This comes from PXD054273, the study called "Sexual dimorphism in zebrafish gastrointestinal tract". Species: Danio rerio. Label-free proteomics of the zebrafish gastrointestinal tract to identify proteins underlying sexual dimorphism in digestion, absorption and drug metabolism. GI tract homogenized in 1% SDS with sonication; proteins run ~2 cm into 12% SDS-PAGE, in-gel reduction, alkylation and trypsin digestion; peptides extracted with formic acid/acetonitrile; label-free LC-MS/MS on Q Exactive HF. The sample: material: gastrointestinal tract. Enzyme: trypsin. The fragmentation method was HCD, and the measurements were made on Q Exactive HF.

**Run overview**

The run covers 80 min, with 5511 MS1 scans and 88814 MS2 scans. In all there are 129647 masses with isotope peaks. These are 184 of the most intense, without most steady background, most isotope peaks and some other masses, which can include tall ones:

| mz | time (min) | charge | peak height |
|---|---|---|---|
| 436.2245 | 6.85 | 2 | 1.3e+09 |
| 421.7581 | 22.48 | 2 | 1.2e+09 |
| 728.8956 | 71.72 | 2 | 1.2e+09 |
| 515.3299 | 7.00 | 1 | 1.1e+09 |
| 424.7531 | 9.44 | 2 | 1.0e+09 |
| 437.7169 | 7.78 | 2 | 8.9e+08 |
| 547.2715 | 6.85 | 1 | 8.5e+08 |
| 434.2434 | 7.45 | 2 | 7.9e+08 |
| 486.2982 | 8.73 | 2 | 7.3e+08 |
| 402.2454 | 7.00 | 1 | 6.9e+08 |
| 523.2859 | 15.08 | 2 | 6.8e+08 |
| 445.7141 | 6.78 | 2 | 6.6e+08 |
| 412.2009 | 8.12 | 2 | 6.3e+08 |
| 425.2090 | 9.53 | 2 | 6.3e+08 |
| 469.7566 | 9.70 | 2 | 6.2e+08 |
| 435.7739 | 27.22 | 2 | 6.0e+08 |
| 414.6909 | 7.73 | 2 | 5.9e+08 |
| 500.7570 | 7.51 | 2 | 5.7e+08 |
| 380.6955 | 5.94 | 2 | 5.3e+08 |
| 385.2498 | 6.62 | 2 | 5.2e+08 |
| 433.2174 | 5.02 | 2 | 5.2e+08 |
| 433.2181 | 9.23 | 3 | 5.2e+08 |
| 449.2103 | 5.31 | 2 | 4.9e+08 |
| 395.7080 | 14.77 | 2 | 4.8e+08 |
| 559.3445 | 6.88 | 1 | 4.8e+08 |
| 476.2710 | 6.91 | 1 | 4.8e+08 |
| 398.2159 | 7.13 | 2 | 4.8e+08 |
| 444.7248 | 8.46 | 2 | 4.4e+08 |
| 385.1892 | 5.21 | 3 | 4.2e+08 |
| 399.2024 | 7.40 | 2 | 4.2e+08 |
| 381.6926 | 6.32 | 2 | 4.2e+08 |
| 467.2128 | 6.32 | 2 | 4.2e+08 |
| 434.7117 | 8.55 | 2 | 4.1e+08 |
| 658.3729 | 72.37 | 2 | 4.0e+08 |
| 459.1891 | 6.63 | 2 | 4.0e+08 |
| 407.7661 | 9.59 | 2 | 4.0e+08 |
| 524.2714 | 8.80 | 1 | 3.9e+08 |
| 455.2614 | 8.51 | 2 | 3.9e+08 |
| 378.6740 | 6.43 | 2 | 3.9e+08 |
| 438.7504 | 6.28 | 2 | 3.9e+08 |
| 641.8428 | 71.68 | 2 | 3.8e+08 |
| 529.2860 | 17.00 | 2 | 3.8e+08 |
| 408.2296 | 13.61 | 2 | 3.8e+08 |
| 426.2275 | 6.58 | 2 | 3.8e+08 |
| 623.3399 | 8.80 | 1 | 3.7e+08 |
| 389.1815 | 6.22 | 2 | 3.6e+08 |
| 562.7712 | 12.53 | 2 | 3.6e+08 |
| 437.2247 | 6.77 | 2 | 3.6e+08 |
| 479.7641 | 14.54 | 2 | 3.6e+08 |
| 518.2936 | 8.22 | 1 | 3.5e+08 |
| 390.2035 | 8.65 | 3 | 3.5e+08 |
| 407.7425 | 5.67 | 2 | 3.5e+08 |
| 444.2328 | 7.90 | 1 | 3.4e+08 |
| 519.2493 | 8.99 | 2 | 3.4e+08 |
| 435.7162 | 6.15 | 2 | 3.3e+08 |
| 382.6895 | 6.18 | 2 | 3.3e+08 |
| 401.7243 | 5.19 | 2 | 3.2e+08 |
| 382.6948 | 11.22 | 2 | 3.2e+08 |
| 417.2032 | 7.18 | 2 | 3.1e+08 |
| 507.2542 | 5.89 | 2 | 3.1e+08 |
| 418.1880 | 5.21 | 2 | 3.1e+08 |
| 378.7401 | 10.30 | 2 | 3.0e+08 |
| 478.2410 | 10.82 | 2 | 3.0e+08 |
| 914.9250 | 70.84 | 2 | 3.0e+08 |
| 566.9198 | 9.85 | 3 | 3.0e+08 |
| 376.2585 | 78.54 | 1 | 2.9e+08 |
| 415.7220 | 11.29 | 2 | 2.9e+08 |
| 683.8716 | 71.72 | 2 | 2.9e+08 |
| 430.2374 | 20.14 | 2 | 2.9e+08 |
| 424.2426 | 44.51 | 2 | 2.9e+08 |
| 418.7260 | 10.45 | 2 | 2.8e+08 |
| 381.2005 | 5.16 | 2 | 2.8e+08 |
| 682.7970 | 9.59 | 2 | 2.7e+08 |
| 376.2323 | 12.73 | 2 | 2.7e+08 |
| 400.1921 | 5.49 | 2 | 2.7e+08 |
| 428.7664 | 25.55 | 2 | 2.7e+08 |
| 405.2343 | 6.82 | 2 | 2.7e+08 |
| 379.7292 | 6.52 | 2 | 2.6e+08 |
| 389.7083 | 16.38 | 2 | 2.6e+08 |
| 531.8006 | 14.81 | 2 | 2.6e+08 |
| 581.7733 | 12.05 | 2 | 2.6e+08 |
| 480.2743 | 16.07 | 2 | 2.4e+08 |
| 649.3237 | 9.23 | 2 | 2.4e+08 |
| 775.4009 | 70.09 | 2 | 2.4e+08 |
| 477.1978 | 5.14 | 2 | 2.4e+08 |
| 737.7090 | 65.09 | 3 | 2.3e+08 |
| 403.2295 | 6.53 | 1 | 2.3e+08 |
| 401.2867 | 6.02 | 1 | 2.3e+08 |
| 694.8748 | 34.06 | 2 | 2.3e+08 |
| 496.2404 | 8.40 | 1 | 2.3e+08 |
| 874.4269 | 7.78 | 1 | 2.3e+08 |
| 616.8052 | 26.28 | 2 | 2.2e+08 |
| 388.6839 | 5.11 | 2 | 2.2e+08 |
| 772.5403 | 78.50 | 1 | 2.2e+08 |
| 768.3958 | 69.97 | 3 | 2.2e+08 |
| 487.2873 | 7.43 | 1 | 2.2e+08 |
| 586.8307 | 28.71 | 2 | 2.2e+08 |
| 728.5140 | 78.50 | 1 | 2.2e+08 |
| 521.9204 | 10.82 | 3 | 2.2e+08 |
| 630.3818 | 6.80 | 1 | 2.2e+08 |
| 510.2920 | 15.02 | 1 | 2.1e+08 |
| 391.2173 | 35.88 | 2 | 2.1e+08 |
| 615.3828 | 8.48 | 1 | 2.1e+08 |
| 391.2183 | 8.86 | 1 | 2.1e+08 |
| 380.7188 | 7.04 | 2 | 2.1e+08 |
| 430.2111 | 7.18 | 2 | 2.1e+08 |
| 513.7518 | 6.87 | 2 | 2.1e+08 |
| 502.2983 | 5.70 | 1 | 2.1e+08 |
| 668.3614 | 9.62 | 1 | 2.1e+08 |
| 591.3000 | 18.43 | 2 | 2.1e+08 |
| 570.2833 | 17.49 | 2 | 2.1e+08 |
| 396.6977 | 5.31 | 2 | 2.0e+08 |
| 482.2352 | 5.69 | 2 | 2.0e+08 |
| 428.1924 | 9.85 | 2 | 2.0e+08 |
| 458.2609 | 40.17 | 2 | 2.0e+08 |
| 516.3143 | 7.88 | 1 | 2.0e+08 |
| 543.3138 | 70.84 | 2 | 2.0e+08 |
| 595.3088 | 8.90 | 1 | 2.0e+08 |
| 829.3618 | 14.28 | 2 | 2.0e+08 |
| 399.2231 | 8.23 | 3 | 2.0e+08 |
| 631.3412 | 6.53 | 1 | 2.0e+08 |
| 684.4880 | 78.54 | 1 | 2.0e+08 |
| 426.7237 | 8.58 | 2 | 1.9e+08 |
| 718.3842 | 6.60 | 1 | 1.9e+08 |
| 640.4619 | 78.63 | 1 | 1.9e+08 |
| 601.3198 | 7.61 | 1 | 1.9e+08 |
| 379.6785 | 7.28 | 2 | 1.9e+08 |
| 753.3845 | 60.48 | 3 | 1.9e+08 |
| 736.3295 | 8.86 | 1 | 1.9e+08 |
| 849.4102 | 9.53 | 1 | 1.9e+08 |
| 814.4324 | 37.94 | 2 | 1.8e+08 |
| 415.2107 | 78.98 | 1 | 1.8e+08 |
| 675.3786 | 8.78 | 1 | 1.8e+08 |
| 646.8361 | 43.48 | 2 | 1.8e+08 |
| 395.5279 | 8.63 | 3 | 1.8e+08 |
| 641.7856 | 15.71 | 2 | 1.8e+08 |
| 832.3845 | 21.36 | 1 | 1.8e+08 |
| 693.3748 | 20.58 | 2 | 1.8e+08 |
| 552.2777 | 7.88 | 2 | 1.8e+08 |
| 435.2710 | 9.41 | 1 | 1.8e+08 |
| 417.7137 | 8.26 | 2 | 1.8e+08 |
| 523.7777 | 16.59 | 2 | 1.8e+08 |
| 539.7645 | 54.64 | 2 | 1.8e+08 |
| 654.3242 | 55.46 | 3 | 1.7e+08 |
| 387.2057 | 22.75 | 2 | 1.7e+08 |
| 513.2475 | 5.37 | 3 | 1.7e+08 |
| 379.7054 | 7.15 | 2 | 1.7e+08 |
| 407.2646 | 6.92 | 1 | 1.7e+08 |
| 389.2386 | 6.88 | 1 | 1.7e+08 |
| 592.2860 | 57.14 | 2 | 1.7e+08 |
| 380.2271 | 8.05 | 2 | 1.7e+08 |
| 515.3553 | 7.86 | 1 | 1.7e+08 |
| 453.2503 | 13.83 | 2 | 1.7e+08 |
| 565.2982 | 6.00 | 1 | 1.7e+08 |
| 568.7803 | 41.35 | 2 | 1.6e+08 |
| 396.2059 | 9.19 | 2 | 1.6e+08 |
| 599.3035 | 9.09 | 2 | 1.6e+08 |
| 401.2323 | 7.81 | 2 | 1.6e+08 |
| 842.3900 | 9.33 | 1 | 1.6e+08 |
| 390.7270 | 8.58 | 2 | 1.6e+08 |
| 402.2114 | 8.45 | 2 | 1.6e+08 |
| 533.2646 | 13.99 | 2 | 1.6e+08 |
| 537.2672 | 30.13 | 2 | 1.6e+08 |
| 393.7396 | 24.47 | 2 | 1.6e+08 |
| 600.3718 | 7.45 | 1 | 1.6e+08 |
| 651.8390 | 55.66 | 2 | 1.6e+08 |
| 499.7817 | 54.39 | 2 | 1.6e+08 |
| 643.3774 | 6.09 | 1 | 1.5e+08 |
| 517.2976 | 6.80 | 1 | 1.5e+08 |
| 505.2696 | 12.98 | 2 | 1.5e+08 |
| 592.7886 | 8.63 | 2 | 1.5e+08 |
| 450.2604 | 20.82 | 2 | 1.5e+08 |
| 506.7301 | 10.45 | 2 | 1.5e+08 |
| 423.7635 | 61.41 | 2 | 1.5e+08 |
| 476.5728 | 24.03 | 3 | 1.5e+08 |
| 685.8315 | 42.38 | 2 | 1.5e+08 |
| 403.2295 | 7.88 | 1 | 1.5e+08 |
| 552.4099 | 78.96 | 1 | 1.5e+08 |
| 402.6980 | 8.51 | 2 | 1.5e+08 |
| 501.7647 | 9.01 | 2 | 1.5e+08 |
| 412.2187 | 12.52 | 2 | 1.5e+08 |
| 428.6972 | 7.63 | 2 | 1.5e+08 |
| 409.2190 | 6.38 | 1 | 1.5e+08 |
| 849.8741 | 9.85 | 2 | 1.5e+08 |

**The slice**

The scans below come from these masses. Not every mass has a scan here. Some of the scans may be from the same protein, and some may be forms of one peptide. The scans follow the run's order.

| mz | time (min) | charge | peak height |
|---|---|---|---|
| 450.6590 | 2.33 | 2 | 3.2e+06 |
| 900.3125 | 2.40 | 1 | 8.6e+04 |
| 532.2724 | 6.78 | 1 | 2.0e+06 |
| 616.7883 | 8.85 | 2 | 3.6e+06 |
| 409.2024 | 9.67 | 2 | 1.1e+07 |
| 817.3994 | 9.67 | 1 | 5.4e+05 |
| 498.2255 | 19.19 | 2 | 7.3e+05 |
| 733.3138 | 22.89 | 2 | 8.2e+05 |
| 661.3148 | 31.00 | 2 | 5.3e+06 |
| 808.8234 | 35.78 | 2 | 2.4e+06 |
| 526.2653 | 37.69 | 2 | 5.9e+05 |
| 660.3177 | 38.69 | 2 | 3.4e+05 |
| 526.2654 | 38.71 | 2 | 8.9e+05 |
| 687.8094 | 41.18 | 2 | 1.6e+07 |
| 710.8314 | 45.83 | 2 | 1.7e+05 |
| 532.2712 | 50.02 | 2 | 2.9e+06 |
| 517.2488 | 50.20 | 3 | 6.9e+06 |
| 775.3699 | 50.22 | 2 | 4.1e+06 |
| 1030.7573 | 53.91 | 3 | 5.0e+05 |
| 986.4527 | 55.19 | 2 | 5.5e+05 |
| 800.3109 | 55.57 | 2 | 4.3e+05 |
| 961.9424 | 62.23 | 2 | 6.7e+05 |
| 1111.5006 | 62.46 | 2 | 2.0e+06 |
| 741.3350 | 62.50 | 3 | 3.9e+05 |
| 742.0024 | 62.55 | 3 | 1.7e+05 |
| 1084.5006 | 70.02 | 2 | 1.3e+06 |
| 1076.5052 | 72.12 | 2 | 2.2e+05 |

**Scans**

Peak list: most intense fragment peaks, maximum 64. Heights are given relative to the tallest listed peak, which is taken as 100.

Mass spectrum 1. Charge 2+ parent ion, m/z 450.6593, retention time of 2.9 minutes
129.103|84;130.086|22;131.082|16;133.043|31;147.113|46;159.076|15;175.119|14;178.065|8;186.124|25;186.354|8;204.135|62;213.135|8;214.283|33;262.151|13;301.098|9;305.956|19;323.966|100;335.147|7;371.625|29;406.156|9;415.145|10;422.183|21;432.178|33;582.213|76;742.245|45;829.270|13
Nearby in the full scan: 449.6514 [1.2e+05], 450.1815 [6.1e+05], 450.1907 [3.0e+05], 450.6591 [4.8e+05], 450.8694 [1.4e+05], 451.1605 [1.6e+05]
Ions assigned:
mz,ion
175.119,y1
262.151,y2
422.183,y3
582.213,y4
742.245,y5
371.625,y5++
829.270,y6
415.145,y6++
159.076,b2
301.098,b3-H2O
131.082,a2
133.043,imm(C(cam))
Best match: ASC(cam)C(cam)C(cam)SR
Certainty: almost certain, 99%

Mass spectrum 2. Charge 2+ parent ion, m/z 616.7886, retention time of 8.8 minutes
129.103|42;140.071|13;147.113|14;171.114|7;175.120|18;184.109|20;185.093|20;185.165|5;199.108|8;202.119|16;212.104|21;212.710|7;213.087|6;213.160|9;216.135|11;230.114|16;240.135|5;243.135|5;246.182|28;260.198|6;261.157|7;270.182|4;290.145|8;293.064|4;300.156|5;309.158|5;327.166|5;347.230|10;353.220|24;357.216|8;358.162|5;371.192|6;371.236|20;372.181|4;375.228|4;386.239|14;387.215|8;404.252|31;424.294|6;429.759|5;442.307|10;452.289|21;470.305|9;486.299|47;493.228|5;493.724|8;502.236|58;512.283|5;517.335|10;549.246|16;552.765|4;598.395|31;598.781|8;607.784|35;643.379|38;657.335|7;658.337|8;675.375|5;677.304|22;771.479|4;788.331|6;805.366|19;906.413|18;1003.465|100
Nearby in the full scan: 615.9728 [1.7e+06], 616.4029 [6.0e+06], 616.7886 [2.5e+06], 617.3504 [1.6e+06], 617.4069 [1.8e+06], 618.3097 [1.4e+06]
Ions assigned:
mz,ion
175.120,y1
290.145,y2
549.246,y4
677.304,y5
805.366,y6
906.413,y7
1003.465,y8
502.236,y8++
552.765,y9++
230.114,b2
327.166,b3
788.331,y6-NH3
493.228,y8-H2O++
493.724,y8-NH3++
212.104,b2-H2O
213.087,b2-NH3
309.158,b3-H2O
202.119,a2
607.784,prec-H2O++
171.114,int. TP-CO
199.108,int. TP
300.156,int. TPT
Best match: QTPTQQC(cam)VDR
Certainty: almost certain, 99%

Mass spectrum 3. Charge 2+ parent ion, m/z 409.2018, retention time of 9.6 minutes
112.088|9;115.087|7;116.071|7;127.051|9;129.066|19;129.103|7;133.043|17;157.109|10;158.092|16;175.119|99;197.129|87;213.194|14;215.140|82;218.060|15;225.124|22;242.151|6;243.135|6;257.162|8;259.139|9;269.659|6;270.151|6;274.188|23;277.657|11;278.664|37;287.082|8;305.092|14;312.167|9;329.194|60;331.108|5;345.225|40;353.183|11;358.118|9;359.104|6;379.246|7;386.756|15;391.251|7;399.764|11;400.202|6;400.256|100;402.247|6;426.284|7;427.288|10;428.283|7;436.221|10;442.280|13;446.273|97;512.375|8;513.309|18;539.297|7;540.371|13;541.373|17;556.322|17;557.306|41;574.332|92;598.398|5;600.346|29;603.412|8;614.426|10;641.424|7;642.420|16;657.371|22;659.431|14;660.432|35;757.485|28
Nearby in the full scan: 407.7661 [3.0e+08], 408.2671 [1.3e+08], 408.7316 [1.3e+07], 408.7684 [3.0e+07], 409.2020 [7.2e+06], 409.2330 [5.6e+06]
Ions assigned:
mz,ion
175.119,y1
329.194,y3
442.280,y4
513.309,y5
257.162,y5++
600.346,y6
657.371,y7
218.060,b2
305.092,b3
157.109,y1-H2O
158.092,y1-NH3
312.167,y3-NH3
287.082,b3-H2O
358.118,b4-H2O
133.043,a1
400.202,prec-H2O++
112.088,imm(R-NH3)
Best match: C(cam)GSAIPGR
Certainty: almost certain, 99%

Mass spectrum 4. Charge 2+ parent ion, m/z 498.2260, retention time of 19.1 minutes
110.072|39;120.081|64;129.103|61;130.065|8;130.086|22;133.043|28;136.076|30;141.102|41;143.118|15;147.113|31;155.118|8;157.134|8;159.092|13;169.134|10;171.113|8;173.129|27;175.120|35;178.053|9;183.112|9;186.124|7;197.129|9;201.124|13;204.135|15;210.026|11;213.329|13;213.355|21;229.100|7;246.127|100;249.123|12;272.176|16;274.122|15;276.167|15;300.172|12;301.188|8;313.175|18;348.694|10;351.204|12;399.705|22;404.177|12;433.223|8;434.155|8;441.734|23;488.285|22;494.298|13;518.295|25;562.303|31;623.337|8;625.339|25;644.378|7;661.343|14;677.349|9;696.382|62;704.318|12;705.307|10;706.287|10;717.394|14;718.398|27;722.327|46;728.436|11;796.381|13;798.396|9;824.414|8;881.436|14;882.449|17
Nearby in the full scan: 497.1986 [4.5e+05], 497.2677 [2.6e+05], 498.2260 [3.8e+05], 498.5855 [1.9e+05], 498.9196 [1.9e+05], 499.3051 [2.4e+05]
Ions assigned:
mz,ion
147.113,y1
351.204,y3
562.303,y5
722.327,y6
274.122,b2
434.155,b3
129.103,y1-H2O
130.086,y1-NH3
705.307,y6-NH3
133.043,a1
246.127,a2
120.081,imm(F)
Best match: C(cam)IC(cam)PNGFK
Certainty: highly likely, 95%

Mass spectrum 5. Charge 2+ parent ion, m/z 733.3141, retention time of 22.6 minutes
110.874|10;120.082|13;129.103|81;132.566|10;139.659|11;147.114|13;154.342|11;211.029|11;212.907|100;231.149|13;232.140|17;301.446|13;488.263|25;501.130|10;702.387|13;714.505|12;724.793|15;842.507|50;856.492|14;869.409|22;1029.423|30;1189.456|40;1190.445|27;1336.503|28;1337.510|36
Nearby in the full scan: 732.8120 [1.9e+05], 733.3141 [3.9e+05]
Ions assigned:
mz,ion
232.140,y2
1029.423,y8
1189.456,y9
120.082,imm(F)
Best match: KFC(cam)C(cam)C(cam)SYNIGR with an M+1 precursor
Certainty: almost certain, 99%

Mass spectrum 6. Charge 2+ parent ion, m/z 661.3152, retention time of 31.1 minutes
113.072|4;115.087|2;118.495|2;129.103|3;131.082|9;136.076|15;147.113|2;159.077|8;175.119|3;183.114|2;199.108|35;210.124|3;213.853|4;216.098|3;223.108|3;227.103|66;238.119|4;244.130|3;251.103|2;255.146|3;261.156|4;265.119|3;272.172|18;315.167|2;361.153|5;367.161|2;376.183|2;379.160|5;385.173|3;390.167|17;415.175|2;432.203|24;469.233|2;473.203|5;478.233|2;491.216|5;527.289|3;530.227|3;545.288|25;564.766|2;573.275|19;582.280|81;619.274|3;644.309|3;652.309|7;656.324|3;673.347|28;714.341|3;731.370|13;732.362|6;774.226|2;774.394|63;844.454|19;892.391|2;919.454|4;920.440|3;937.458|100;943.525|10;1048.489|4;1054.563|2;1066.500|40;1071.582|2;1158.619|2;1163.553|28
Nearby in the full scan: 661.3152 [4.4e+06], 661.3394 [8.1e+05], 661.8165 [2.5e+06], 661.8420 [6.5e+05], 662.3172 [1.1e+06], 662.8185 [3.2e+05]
Ions assigned:
mz,ion
175.119,y1
272.172,y2
432.203,y3
545.288,y4
673.347,y5
774.394,y6
937.458,y7
469.233,y7++
1066.500,y8
1163.553,y9
582.280,y9++
159.077,b2
385.173,b4
255.146,y2-NH3
415.175,y3-NH3
656.324,y5-NH3
919.454,y7-H2O
1048.489,y8-H2O
573.275,y9-H2O++
238.119,b3-H2O
367.161,b4-H2O
530.227,b5-H2O
131.082,a2
652.309,prec-H2O++
199.108,int. TP
227.103,int. PE
265.119,int. YT
390.167,int. PEY
491.216,int. TPEY
619.274,int. PEYTQ
732.362,int. PEYTQL
136.076,imm(Y)
Best match: GTPEYTQLC(cam)PR
Certainty: almost certain, 99%

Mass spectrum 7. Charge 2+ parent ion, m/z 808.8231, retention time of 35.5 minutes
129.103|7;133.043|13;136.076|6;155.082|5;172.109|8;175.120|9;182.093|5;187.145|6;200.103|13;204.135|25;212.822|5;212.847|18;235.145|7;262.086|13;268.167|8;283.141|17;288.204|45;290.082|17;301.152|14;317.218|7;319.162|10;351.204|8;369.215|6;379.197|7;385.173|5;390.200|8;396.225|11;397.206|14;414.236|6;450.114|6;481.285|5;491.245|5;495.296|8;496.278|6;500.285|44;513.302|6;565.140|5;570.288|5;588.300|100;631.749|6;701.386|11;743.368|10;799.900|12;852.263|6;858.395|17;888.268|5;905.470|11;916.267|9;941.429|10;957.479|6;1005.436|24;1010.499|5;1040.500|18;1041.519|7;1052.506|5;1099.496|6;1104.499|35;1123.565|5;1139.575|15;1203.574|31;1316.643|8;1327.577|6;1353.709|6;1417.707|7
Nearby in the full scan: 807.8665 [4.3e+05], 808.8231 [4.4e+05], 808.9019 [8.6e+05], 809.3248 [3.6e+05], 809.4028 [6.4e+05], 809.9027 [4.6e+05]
Ions assigned:
mz,ion
204.135,y2
319.162,y3
390.200,y4
491.245,y5
588.300,y6
701.386,y7
905.470,y9
1052.506,y10
1327.577,y12
290.082,b2
450.114,b3
565.140,b4
916.267,b7
129.103,y1-H2O
301.152,y3-H2O
570.288,y6-H2O
852.263,b7-CH4SO
133.043,a1
262.086,a2
888.268,a7
385.173,int. PTAD
Best match: C(cam)EC(cam)DM(ox)GFIPTADGK
Certainty: almost certain, 99%
Likely co-fragmented peptide: QATIVVM(ox)DQDPDIR [z=2] - y1 175.120, b2 200.103, y2 288.204, b4 414.236, y4 500.285, b5 513.302, y6 743.368, y7 858.395, y8 1005.436, y9 1104.499, y10 1203.574, y12 1417.707

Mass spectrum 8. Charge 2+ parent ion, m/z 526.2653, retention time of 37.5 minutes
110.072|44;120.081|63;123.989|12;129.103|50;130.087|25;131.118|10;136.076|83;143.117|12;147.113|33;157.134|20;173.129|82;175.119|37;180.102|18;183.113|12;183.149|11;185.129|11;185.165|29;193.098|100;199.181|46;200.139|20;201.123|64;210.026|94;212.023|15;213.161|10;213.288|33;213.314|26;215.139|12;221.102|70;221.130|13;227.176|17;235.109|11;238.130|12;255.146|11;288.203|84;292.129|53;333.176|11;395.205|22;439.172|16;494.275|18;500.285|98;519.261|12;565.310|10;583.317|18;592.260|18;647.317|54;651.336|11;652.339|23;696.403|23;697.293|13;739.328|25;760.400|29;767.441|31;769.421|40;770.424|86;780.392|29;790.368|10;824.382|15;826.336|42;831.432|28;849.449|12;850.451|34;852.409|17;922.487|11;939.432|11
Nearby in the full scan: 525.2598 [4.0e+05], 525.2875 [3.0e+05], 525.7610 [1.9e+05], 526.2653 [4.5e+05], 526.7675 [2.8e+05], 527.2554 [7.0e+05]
Ions assigned:
mz,ion
175.119,y1
288.203,y2
500.285,y4
647.317,y5
760.400,y6
831.432,y7
292.129,b3
583.317,y5-CH4SO
696.403,y6-CH4SO
767.441,y7-CH4SO
193.098,a2
136.076,imm(Y)
Best match: GYALM(ox)PDLR
Certainty: almost certain, 99%

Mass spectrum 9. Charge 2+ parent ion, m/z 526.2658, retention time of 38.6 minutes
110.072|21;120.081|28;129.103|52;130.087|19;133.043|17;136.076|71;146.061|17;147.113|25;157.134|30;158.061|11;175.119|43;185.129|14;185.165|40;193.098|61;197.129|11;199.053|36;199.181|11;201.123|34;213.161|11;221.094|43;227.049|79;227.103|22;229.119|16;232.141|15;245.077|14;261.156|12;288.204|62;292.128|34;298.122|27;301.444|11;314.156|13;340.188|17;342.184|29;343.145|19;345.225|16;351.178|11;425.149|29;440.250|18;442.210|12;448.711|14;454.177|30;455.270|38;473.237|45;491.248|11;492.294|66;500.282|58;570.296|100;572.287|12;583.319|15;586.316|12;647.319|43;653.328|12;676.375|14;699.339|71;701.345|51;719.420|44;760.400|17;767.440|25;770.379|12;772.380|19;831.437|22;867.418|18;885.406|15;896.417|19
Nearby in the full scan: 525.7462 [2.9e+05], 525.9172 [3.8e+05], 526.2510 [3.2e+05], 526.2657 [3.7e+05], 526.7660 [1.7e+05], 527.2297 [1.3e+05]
The same precursor as scan 8. Shared peaks include that scan's b3, y1, y2, y4, y5, y6 and y7.
Ions assigned:
mz,ion
175.119,y1
288.204,y2
500.282,y4
647.319,y5
760.400,y6
831.437,y7
221.094,b2
292.128,b3
583.319,y5-CH4SO
767.440,y7-CH4SO
193.098,a2
136.076,imm(Y)
Best match: GYALM(ox)PDLR
Certainty: almost certain, 99%

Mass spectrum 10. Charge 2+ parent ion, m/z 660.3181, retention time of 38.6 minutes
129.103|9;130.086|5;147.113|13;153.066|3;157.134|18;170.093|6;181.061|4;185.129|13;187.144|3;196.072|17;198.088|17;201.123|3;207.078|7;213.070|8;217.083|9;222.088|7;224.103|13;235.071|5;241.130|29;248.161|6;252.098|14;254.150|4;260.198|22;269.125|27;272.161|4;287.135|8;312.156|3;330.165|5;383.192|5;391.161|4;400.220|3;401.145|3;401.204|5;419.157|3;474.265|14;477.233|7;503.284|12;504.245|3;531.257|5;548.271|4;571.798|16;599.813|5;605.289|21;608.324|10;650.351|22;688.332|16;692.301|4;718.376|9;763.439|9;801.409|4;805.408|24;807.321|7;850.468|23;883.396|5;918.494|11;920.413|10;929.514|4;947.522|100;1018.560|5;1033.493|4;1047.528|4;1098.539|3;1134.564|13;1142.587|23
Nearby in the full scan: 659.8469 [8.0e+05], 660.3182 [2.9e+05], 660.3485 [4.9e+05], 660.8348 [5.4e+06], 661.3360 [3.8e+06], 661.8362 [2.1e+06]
Ions assigned:
mz,ion
692.301,y5
807.321,y6
920.413,y7
1033.493,y8
287.135,b3
400.220,b4
269.125,b3-H2O
383.192,b4-NH3
Best match: TGQIIDIDEC(cam)R
Certainty: more likely than not, 75%
Runners-up: none of these (less likely, 25%)

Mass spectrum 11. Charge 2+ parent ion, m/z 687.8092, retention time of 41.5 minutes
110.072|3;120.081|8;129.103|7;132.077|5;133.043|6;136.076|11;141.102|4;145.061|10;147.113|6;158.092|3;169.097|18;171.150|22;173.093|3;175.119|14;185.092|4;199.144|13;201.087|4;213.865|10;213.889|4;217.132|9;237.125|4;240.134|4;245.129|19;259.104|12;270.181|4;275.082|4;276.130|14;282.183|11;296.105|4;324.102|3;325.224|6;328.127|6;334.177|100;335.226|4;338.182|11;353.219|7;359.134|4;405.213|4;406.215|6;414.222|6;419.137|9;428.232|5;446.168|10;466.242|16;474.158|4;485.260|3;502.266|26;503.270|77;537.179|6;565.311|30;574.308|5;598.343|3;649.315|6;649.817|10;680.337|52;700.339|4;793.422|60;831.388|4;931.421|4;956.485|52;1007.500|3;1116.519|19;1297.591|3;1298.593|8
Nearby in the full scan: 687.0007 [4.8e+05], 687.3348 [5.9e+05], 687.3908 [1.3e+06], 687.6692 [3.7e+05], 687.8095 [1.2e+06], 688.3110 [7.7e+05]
Ions assigned:
mz,ion
175.119,y1
338.182,y2
466.242,y3
565.311,y4
680.337,y5
793.422,y6
956.485,y7
1116.519,y8
145.061,b2
259.104,b3
419.137,b4
158.092,y1-NH3
133.043,imm(C(cam))
136.076,imm(Y)
Best match: SGNC(cam)YLDVQYR
Certainty: almost certain, 99%

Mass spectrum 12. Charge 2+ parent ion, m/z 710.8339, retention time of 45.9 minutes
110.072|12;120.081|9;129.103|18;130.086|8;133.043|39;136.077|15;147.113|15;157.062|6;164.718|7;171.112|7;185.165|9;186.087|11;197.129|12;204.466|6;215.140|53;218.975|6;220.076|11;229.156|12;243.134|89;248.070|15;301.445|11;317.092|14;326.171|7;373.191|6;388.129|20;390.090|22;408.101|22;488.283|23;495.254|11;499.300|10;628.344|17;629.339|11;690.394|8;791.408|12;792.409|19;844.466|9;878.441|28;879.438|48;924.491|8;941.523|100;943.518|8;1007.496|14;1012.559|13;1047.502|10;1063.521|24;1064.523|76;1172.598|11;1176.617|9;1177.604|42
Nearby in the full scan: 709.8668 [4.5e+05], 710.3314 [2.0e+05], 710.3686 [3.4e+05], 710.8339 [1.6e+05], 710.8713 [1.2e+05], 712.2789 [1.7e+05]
Ions assigned:
mz,ion
147.113,y1
488.283,y5
844.466,y8
941.523,y9
1012.559,y10
1172.598,y11
248.070,b2
408.101,b3
129.103,y1-H2O
130.086,y1-NH3
924.491,y9-NH3
390.090,b3-H2O
133.043,a1
220.076,a2
Best match: C(cam)SC(cam)APGWIGNGIK with an M+1 precursor
Certainty: almost certain, 99%

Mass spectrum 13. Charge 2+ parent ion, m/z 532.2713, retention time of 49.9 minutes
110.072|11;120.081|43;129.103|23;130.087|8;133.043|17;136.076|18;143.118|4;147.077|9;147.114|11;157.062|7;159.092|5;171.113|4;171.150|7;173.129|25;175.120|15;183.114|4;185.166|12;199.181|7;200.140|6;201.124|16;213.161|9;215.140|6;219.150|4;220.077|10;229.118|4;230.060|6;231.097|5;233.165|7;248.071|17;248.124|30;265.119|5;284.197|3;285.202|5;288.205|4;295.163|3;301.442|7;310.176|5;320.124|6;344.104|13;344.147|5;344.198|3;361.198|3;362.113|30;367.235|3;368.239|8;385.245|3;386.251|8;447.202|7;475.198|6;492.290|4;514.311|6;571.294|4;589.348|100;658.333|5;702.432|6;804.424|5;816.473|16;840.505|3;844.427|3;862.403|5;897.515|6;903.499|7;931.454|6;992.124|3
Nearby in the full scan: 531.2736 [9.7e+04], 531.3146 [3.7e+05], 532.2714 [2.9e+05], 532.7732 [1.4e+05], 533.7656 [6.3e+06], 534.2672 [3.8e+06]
Ions assigned:
mz,ion
175.120,y1
492.290,y4
589.348,y5
702.432,y6
816.473,y7
903.499,y8
248.071,b2
362.113,b3
475.198,b4
230.060,b2-H2O
344.104,b3-H2O
133.043,a1
220.077,a2
447.202,a4
143.118,int. GL-CO
171.113,int. GL
120.081,imm(F)
Best match: C(cam)SNIPGLFR
Certainty: almost certain, 99%

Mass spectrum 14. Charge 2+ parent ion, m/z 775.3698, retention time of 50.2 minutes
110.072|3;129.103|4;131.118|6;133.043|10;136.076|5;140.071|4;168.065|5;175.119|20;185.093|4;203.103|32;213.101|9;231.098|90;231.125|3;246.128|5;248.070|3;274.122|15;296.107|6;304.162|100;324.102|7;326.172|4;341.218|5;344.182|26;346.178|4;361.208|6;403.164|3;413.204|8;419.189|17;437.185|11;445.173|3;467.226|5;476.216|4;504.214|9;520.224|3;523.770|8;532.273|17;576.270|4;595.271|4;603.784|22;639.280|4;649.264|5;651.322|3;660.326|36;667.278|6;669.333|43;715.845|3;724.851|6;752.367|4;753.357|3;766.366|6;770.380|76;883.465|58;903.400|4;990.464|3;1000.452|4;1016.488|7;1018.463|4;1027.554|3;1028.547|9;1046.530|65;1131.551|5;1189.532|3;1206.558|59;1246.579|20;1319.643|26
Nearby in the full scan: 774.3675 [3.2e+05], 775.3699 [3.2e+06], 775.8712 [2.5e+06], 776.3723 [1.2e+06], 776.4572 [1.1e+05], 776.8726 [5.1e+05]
Ions assigned:
mz,ion
175.119,y1
304.162,y2
419.189,y3
532.273,y4
669.333,y5
770.380,y6
883.465,y7
1046.530,y8
523.770,y8++
1206.558,y9
603.784,y9++
1319.643,y10
660.326,y10++
724.851,y11++
231.098,b2
344.182,b3
504.214,b4
667.278,b5
1018.463,b8
1131.551,b9
1246.579,b10
651.322,y5-H2O
752.367,y6-H2O
753.357,y6-NH3
1189.532,y9-NH3
595.271,y9-NH3++
715.845,y11-H2O++
326.172,b3-H2O
649.264,b5-H2O
1000.452,b8-H2O
203.103,a2
476.216,a4
639.280,a5
766.366,prec-H2O++
246.128,int. LC(cam)-CO
274.122,int. LC(cam)
296.107,int. C(cam)Y-CO
324.102,int. C(cam)Y
403.164,int. ELC(cam)
437.185,int. LC(cam)Y
467.226,int. THID
110.072,imm(H)
133.043,imm(C(cam))
136.076,imm(Y)
Best match: TELC(cam)YLTHIDER
Certainty: almost certain, 99%

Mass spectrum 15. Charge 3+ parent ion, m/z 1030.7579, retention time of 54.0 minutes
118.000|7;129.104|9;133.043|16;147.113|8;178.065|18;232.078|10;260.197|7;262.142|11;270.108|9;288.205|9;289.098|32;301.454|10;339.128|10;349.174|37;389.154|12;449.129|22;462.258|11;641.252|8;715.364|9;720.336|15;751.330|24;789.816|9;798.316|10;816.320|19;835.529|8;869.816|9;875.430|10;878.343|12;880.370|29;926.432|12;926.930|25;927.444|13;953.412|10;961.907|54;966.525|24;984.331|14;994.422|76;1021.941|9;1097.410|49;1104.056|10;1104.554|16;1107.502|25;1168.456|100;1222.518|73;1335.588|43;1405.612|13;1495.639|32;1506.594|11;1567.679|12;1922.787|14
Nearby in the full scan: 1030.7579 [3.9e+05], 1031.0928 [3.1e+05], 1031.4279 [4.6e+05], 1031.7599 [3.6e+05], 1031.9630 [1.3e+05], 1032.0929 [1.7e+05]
Ions assigned:
mz,ion
147.113,y1
262.142,y2
349.174,y3
462.258,y4
751.330,y6
880.370,y7
994.422,y8
1107.502,y9
1222.518,y10
1335.588,y11
1495.639,y12
1922.787,y17
961.907,y17++
289.098,b2
449.129,b3
984.331,b8
1097.410,b9
1168.456,b10
798.316,b15++
878.343,b16++
129.104,y1-H2O
953.412,y17-NH3++
1506.594,b14-H2O
789.816,b15-NH3++
869.816,b16-NH3++
133.043,a1
232.078,int. AC(cam)
270.108,int. PDG
Best match: C(cam)QC(cam)PDGHEIAPDGSAC(cam)LDINEC(cam)ELSDK
Certainty: almost certain, 99%

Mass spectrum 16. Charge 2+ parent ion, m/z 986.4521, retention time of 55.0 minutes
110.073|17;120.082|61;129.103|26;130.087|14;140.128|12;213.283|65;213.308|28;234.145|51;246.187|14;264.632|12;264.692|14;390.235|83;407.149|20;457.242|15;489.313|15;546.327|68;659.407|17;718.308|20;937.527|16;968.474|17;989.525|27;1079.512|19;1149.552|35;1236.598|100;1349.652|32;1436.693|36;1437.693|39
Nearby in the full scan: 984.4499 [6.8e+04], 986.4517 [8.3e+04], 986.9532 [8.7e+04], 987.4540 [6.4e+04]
Ions assigned:
mz,ion
234.145,y2
390.235,y4
489.313,y5
546.327,y6
659.407,y7
989.525,y10
1149.552,y11
1236.598,y12
1349.652,y13
1436.693,y14
407.149,b4
129.103,y1-H2O
130.087,y1-NH3
718.308,b7-H2O
120.082,imm(F)
1437.693,y14 isotope
Best match: GDFSESLSC(cam)SNEIGVGVSK
Certainty: almost certain, 99%

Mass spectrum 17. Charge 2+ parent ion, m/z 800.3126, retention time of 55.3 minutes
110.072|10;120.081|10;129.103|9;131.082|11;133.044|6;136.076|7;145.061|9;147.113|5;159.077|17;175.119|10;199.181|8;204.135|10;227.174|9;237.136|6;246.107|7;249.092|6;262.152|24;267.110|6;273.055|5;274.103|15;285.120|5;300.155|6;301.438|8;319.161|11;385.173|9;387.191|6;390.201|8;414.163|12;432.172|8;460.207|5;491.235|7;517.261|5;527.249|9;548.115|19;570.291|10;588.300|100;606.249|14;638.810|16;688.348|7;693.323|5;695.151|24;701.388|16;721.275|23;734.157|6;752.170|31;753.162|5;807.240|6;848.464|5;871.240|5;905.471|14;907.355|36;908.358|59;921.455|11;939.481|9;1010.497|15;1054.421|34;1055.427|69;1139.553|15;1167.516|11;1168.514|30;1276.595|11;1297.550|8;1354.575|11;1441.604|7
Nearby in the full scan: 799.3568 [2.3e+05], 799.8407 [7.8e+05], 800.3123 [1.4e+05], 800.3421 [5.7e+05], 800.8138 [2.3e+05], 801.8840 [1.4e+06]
Against scan 7, this peptide measures about 17.02 Da lighter. The peaks in common include that scan's y2, y3, y4, y6, y7 and y9. Moved by the same mass: scan 7's b2 to 273.055, b4 to 548.115.
Ions assigned:
mz,ion
147.113,y1
204.135,y2
319.161,y3
390.201,y4
588.300,y6
701.388,y7
848.464,y8
905.471,y9
273.055,b2
548.115,b4
695.151,b5
752.170,b6
129.103,y1-H2O
570.291,y6-H2O
734.157,b6-H2O
385.173,int. PTAD
120.081,imm(F)
133.044,imm(C(cam))
Best match: C(pyrocam)EC(cam)DM(ox)GFIPTADGK
Certainty: more likely than not, 75%
Runners-up: none of these (less likely, 25%)

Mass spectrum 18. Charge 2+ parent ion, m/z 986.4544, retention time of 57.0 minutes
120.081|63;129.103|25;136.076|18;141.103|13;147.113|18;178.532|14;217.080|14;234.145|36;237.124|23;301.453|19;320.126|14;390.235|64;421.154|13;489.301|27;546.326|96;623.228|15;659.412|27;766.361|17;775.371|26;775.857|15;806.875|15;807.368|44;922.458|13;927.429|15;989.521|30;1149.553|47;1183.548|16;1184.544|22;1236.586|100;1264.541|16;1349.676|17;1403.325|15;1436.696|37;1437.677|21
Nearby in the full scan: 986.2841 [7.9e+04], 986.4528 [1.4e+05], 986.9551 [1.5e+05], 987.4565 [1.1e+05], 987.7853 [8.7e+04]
Same precursor as scan 16, but 2 min later. The peaks in common include that scan's y5, y6, y7, y10, y11, y12, y13 and y14.
Ions assigned:
mz,ion
147.113,y1
234.145,y2
390.235,y4
489.301,y5
546.326,y6
659.412,y7
989.521,y10
1149.553,y11
1236.586,y12
1349.676,y13
1436.696,y14
320.126,b3
623.228,b6
129.103,y1-H2O
217.080,int. SE
120.081,imm(F)
Best match: GDFSESLSC(cam)SNEIGVGVSK
Certainty: almost certain, 99%

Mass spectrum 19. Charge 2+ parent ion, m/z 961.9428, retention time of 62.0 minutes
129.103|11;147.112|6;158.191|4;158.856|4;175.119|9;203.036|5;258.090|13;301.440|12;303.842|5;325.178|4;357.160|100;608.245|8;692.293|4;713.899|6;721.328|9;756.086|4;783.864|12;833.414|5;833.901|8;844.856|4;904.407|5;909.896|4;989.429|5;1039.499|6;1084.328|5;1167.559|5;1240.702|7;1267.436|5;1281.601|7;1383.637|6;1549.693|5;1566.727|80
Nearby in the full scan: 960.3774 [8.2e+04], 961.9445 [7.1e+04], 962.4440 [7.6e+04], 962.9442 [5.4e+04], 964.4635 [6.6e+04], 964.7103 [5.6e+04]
Ions assigned:
mz,ion
175.119,y1
608.245,y5
721.328,y6
1167.559,y10
1281.601,y11
1566.727,y14
783.864,y14++
833.414,y15++
258.090,b2
357.160,b3
1549.693,y14-NH3
Best match: C(cam)PVPSTNEFAVLC(cam)GSER
Certainty: highly likely, 90%

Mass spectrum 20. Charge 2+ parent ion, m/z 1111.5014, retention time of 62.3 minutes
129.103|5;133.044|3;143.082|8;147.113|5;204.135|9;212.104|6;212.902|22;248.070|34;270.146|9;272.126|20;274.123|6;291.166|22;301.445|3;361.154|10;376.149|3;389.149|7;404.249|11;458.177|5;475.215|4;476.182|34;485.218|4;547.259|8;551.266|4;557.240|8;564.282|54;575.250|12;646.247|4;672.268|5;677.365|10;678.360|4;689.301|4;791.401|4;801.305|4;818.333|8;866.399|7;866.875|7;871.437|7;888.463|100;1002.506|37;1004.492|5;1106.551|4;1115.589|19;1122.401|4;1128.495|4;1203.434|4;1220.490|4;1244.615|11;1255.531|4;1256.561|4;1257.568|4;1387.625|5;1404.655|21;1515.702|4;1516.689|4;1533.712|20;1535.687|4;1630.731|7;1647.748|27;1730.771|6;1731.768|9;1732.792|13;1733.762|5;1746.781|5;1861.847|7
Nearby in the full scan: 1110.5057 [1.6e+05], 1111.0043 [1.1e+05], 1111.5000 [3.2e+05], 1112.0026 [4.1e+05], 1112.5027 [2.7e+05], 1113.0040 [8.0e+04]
Ions assigned:
mz,ion
147.113,y1
204.135,y2
291.166,y3
404.249,y4
564.282,y5
677.365,y6
791.401,y7
888.463,y8
1002.506,y9
1115.589,y10
1404.655,y12
1533.712,y13
1647.748,y14
1861.847,y16
248.070,b2
361.154,b3
476.182,b4
575.250,b5
689.301,b6
818.333,b7
1220.490,b10
129.103,y1-H2O
547.259,y5-NH3
871.437,y8-NH3
1387.625,y12-NH3
1515.702,y13-H2O
1516.689,y13-NH3
1630.731,y14-NH3
458.177,b4-H2O
557.240,b5-H2O
672.268,b6-NH3
801.305,b7-NH3
212.104,int. NP
274.123,int. C(cam)L
389.149,int. C(cam)LD
485.218,int. PNIC(cam)
133.044,imm(C(cam))
Best match: SC(cam)LDVNEC(cam)ELNPNIC(cam)LSGK
Certainty: almost certain, 99%

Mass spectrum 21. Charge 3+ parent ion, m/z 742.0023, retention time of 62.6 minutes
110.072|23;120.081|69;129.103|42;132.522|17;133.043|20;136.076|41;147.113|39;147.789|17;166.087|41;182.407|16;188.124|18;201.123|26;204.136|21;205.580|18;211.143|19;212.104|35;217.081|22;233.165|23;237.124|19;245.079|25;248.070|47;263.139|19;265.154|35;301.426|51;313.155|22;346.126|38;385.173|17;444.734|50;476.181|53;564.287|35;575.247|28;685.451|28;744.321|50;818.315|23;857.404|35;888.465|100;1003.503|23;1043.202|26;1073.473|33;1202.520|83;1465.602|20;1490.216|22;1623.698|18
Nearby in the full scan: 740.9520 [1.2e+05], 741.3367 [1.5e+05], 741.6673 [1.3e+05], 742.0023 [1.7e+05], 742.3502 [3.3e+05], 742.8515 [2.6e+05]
Ions assigned:
mz,ion
147.113,y1
204.136,y2
564.287,y5
888.465,y8
444.734,y8++
248.070,b2
476.181,b4
575.247,b5
129.103,y1-H2O
133.043,imm(C(cam))
Best match: SC(cam)LDVNEC(cam)ELNPNIC(cam)LSGK with an M+2 precursor
Certainty: more likely than not, 80%
Runners-up: SC(cam)LDVNEC(cam)ELN(deam)PNIC(cam)LSGK with an M+1 precursor (less likely, 10%)

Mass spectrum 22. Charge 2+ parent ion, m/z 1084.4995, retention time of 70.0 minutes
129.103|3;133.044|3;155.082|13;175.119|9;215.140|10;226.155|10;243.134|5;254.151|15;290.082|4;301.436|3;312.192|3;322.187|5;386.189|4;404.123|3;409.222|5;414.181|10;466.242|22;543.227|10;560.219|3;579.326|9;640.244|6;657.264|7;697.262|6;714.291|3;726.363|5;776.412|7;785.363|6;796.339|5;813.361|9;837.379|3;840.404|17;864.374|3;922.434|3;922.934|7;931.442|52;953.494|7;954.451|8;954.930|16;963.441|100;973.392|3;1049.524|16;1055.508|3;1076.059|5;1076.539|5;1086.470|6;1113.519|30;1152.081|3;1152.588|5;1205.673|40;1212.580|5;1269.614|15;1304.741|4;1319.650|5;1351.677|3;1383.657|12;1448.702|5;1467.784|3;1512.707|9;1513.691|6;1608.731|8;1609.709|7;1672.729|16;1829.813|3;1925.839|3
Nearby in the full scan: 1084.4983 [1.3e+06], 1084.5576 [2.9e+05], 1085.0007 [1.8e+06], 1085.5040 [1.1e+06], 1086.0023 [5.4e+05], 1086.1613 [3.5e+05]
Ions assigned:
mz,ion
175.119,y1
322.187,y2
409.222,y3
466.242,y4
579.326,y5
726.363,y6
840.404,y7
953.494,y8
1113.519,y9
1212.580,y10
1269.614,y11
1383.657,y12
1512.707,y13
1672.729,y14
963.441,y17++
243.134,b2
785.363,b7
776.412,y7-CH4SO
1049.524,y9-CH4SO
1319.650,y12-CH4SO
1448.702,y13-CH4SO
1608.731,y14-CH4SO
931.442,y17-CH4SO++
954.930,y17-NH3++
1829.813,b17-NH3
215.140,a2
312.192,a3
155.082,int. PG
254.151,int. PGV
290.082,int. C(cam)E
404.123,int. C(cam)EN
414.181,int. PGVC(cam)
543.227,int. PGVC(cam)E
657.264,int. PGVC(cam)EN
133.044,imm(C(cam))
Best match: EIPGVC(cam)ENGVC(cam)INM(ox)IGSFR
Certainty: almost certain, 99%

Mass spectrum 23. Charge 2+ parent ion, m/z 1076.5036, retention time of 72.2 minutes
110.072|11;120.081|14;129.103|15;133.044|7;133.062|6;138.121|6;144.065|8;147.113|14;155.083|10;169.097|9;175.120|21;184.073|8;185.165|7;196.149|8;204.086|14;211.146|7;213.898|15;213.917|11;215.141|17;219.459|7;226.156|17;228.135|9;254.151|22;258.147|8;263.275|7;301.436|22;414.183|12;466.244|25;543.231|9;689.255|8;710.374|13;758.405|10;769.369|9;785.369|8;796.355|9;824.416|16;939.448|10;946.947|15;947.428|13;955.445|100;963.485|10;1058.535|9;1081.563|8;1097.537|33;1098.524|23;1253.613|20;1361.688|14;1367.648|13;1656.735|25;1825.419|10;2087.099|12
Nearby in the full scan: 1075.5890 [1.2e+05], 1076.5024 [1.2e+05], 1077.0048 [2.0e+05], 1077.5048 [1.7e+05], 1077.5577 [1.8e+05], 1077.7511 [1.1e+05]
Compared with scan 22, the neutral mass is about 15.99 Da lighter. The peaks in common include that scan's b7, y1 and y4. Shifted by that mass: scan 22's y6 to 710.374, y7 to 824.416, y9 to 1097.537, y11 to 1253.613, y12 to 1367.648.
Ions assigned:
mz,ion
175.120,y1
466.244,y4
710.374,y6
824.416,y7
1097.537,y9
1253.613,y11
1367.648,y12
1656.735,y14
955.445,y17++
785.369,b7
946.947,y17-NH3++
215.141,a2
155.083,int. PG
211.146,int. IP
228.135,int. IN
254.151,int. PGV
258.147,int. IGS
414.183,int. PGVC(cam)
120.081,imm(F)
133.044,imm(C(cam))
Best match: EIPGVC(cam)ENGVC(cam)INMIGSFR
Certainty: almost certain, 99%

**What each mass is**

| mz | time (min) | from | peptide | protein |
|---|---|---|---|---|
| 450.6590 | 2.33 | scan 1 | ASC(cam)C(cam)C(cam)SR | fbn1 |
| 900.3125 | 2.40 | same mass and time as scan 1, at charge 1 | ASC(cam)C(cam)C(cam)SR | fbn1 |
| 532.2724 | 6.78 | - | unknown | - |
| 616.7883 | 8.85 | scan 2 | QTPTQQC(cam)VDR | fbn1 |
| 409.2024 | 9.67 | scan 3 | C(cam)GSAIPGR | fbn1 |
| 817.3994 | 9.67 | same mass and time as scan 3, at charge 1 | C(cam)GSAIPGR | fbn1 |
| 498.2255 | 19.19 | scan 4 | C(cam)IC(cam)PNGFK | fbn1 |
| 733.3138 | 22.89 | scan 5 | KFC(cam)C(cam)C(cam)SYNIGR with an M+1 precursor | fbn1 |
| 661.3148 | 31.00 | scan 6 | GTPEYTQLC(cam)PR | fbn1 |
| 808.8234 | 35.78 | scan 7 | C(cam)EC(cam)DM(ox)GFIPTADGK | fbn1 |
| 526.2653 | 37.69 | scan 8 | GYALM(ox)PDLR | fbn1 |
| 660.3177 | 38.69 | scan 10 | TGQIIDIDEC(cam)R (uncertain) | fbn1, if the peptide is right |
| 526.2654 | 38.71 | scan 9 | GYALM(ox)PDLR | fbn1 |
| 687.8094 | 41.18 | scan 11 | SGNC(cam)YLDVQYR | fbn1 |
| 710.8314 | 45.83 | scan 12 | C(cam)SC(cam)APGWIGNGIK with an M+1 precursor | fbn1 |
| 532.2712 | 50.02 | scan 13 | C(cam)SNIPGLFR | fbn1 |
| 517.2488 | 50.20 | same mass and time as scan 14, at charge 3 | TELC(cam)YLTHIDER | fbn1 |
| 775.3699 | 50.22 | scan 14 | TELC(cam)YLTHIDER | fbn1 |
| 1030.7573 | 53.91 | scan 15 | C(cam)QC(cam)PDGHEIAPDGSAC(cam)LDINEC(cam)ELSDK | fbn1 |
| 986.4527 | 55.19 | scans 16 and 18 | GDFSESLSC(cam)SNEIGVGVSK | fbn1 |
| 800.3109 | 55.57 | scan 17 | C(pyrocam)EC(cam)DM(ox)GFIPTADGK (uncertain) | fbn1, if the peptide is right |
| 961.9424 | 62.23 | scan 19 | C(cam)PVPSTNEFAVLC(cam)GSER | fbn1 |
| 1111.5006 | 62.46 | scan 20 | SC(cam)LDVNEC(cam)ELNPNIC(cam)LSGK | fbn1 |
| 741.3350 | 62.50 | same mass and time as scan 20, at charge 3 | SC(cam)LDVNEC(cam)ELNPNIC(cam)LSGK | fbn1 |
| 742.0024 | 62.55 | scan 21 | SC(cam)LDVNEC(cam)ELNPNIC(cam)LSGK with an M+2 precursor (uncertain) | fbn1 |
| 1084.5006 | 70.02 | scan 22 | EIPGVC(cam)ENGVC(cam)INM(ox)IGSFR | fbn1 |
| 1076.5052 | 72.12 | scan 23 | EIPGVC(cam)ENGVC(cam)INMIGSFR | fbn1 |

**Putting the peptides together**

- Scans 1, 2, 3, 4, 5, 6, 7, 8, 9, 11, 12, 13, 14, 15, 16, 18, 19, 20, 21, 22 and 23: 17 peptides of Fibrillin-1 (fbn1, A0AC58HW06). These scans cover residues 996-1015, 1040-1050, 1178-1204, 1266-1274, 1317-1335, 1388-1400, 1469-1482, 1501-1509, 1571-1607, 1758-1768, 1777-1793, 1813-1831, 1882-1891 and 1915-1922 of its 2898 residues. Scans 10 and 17 may belong here too.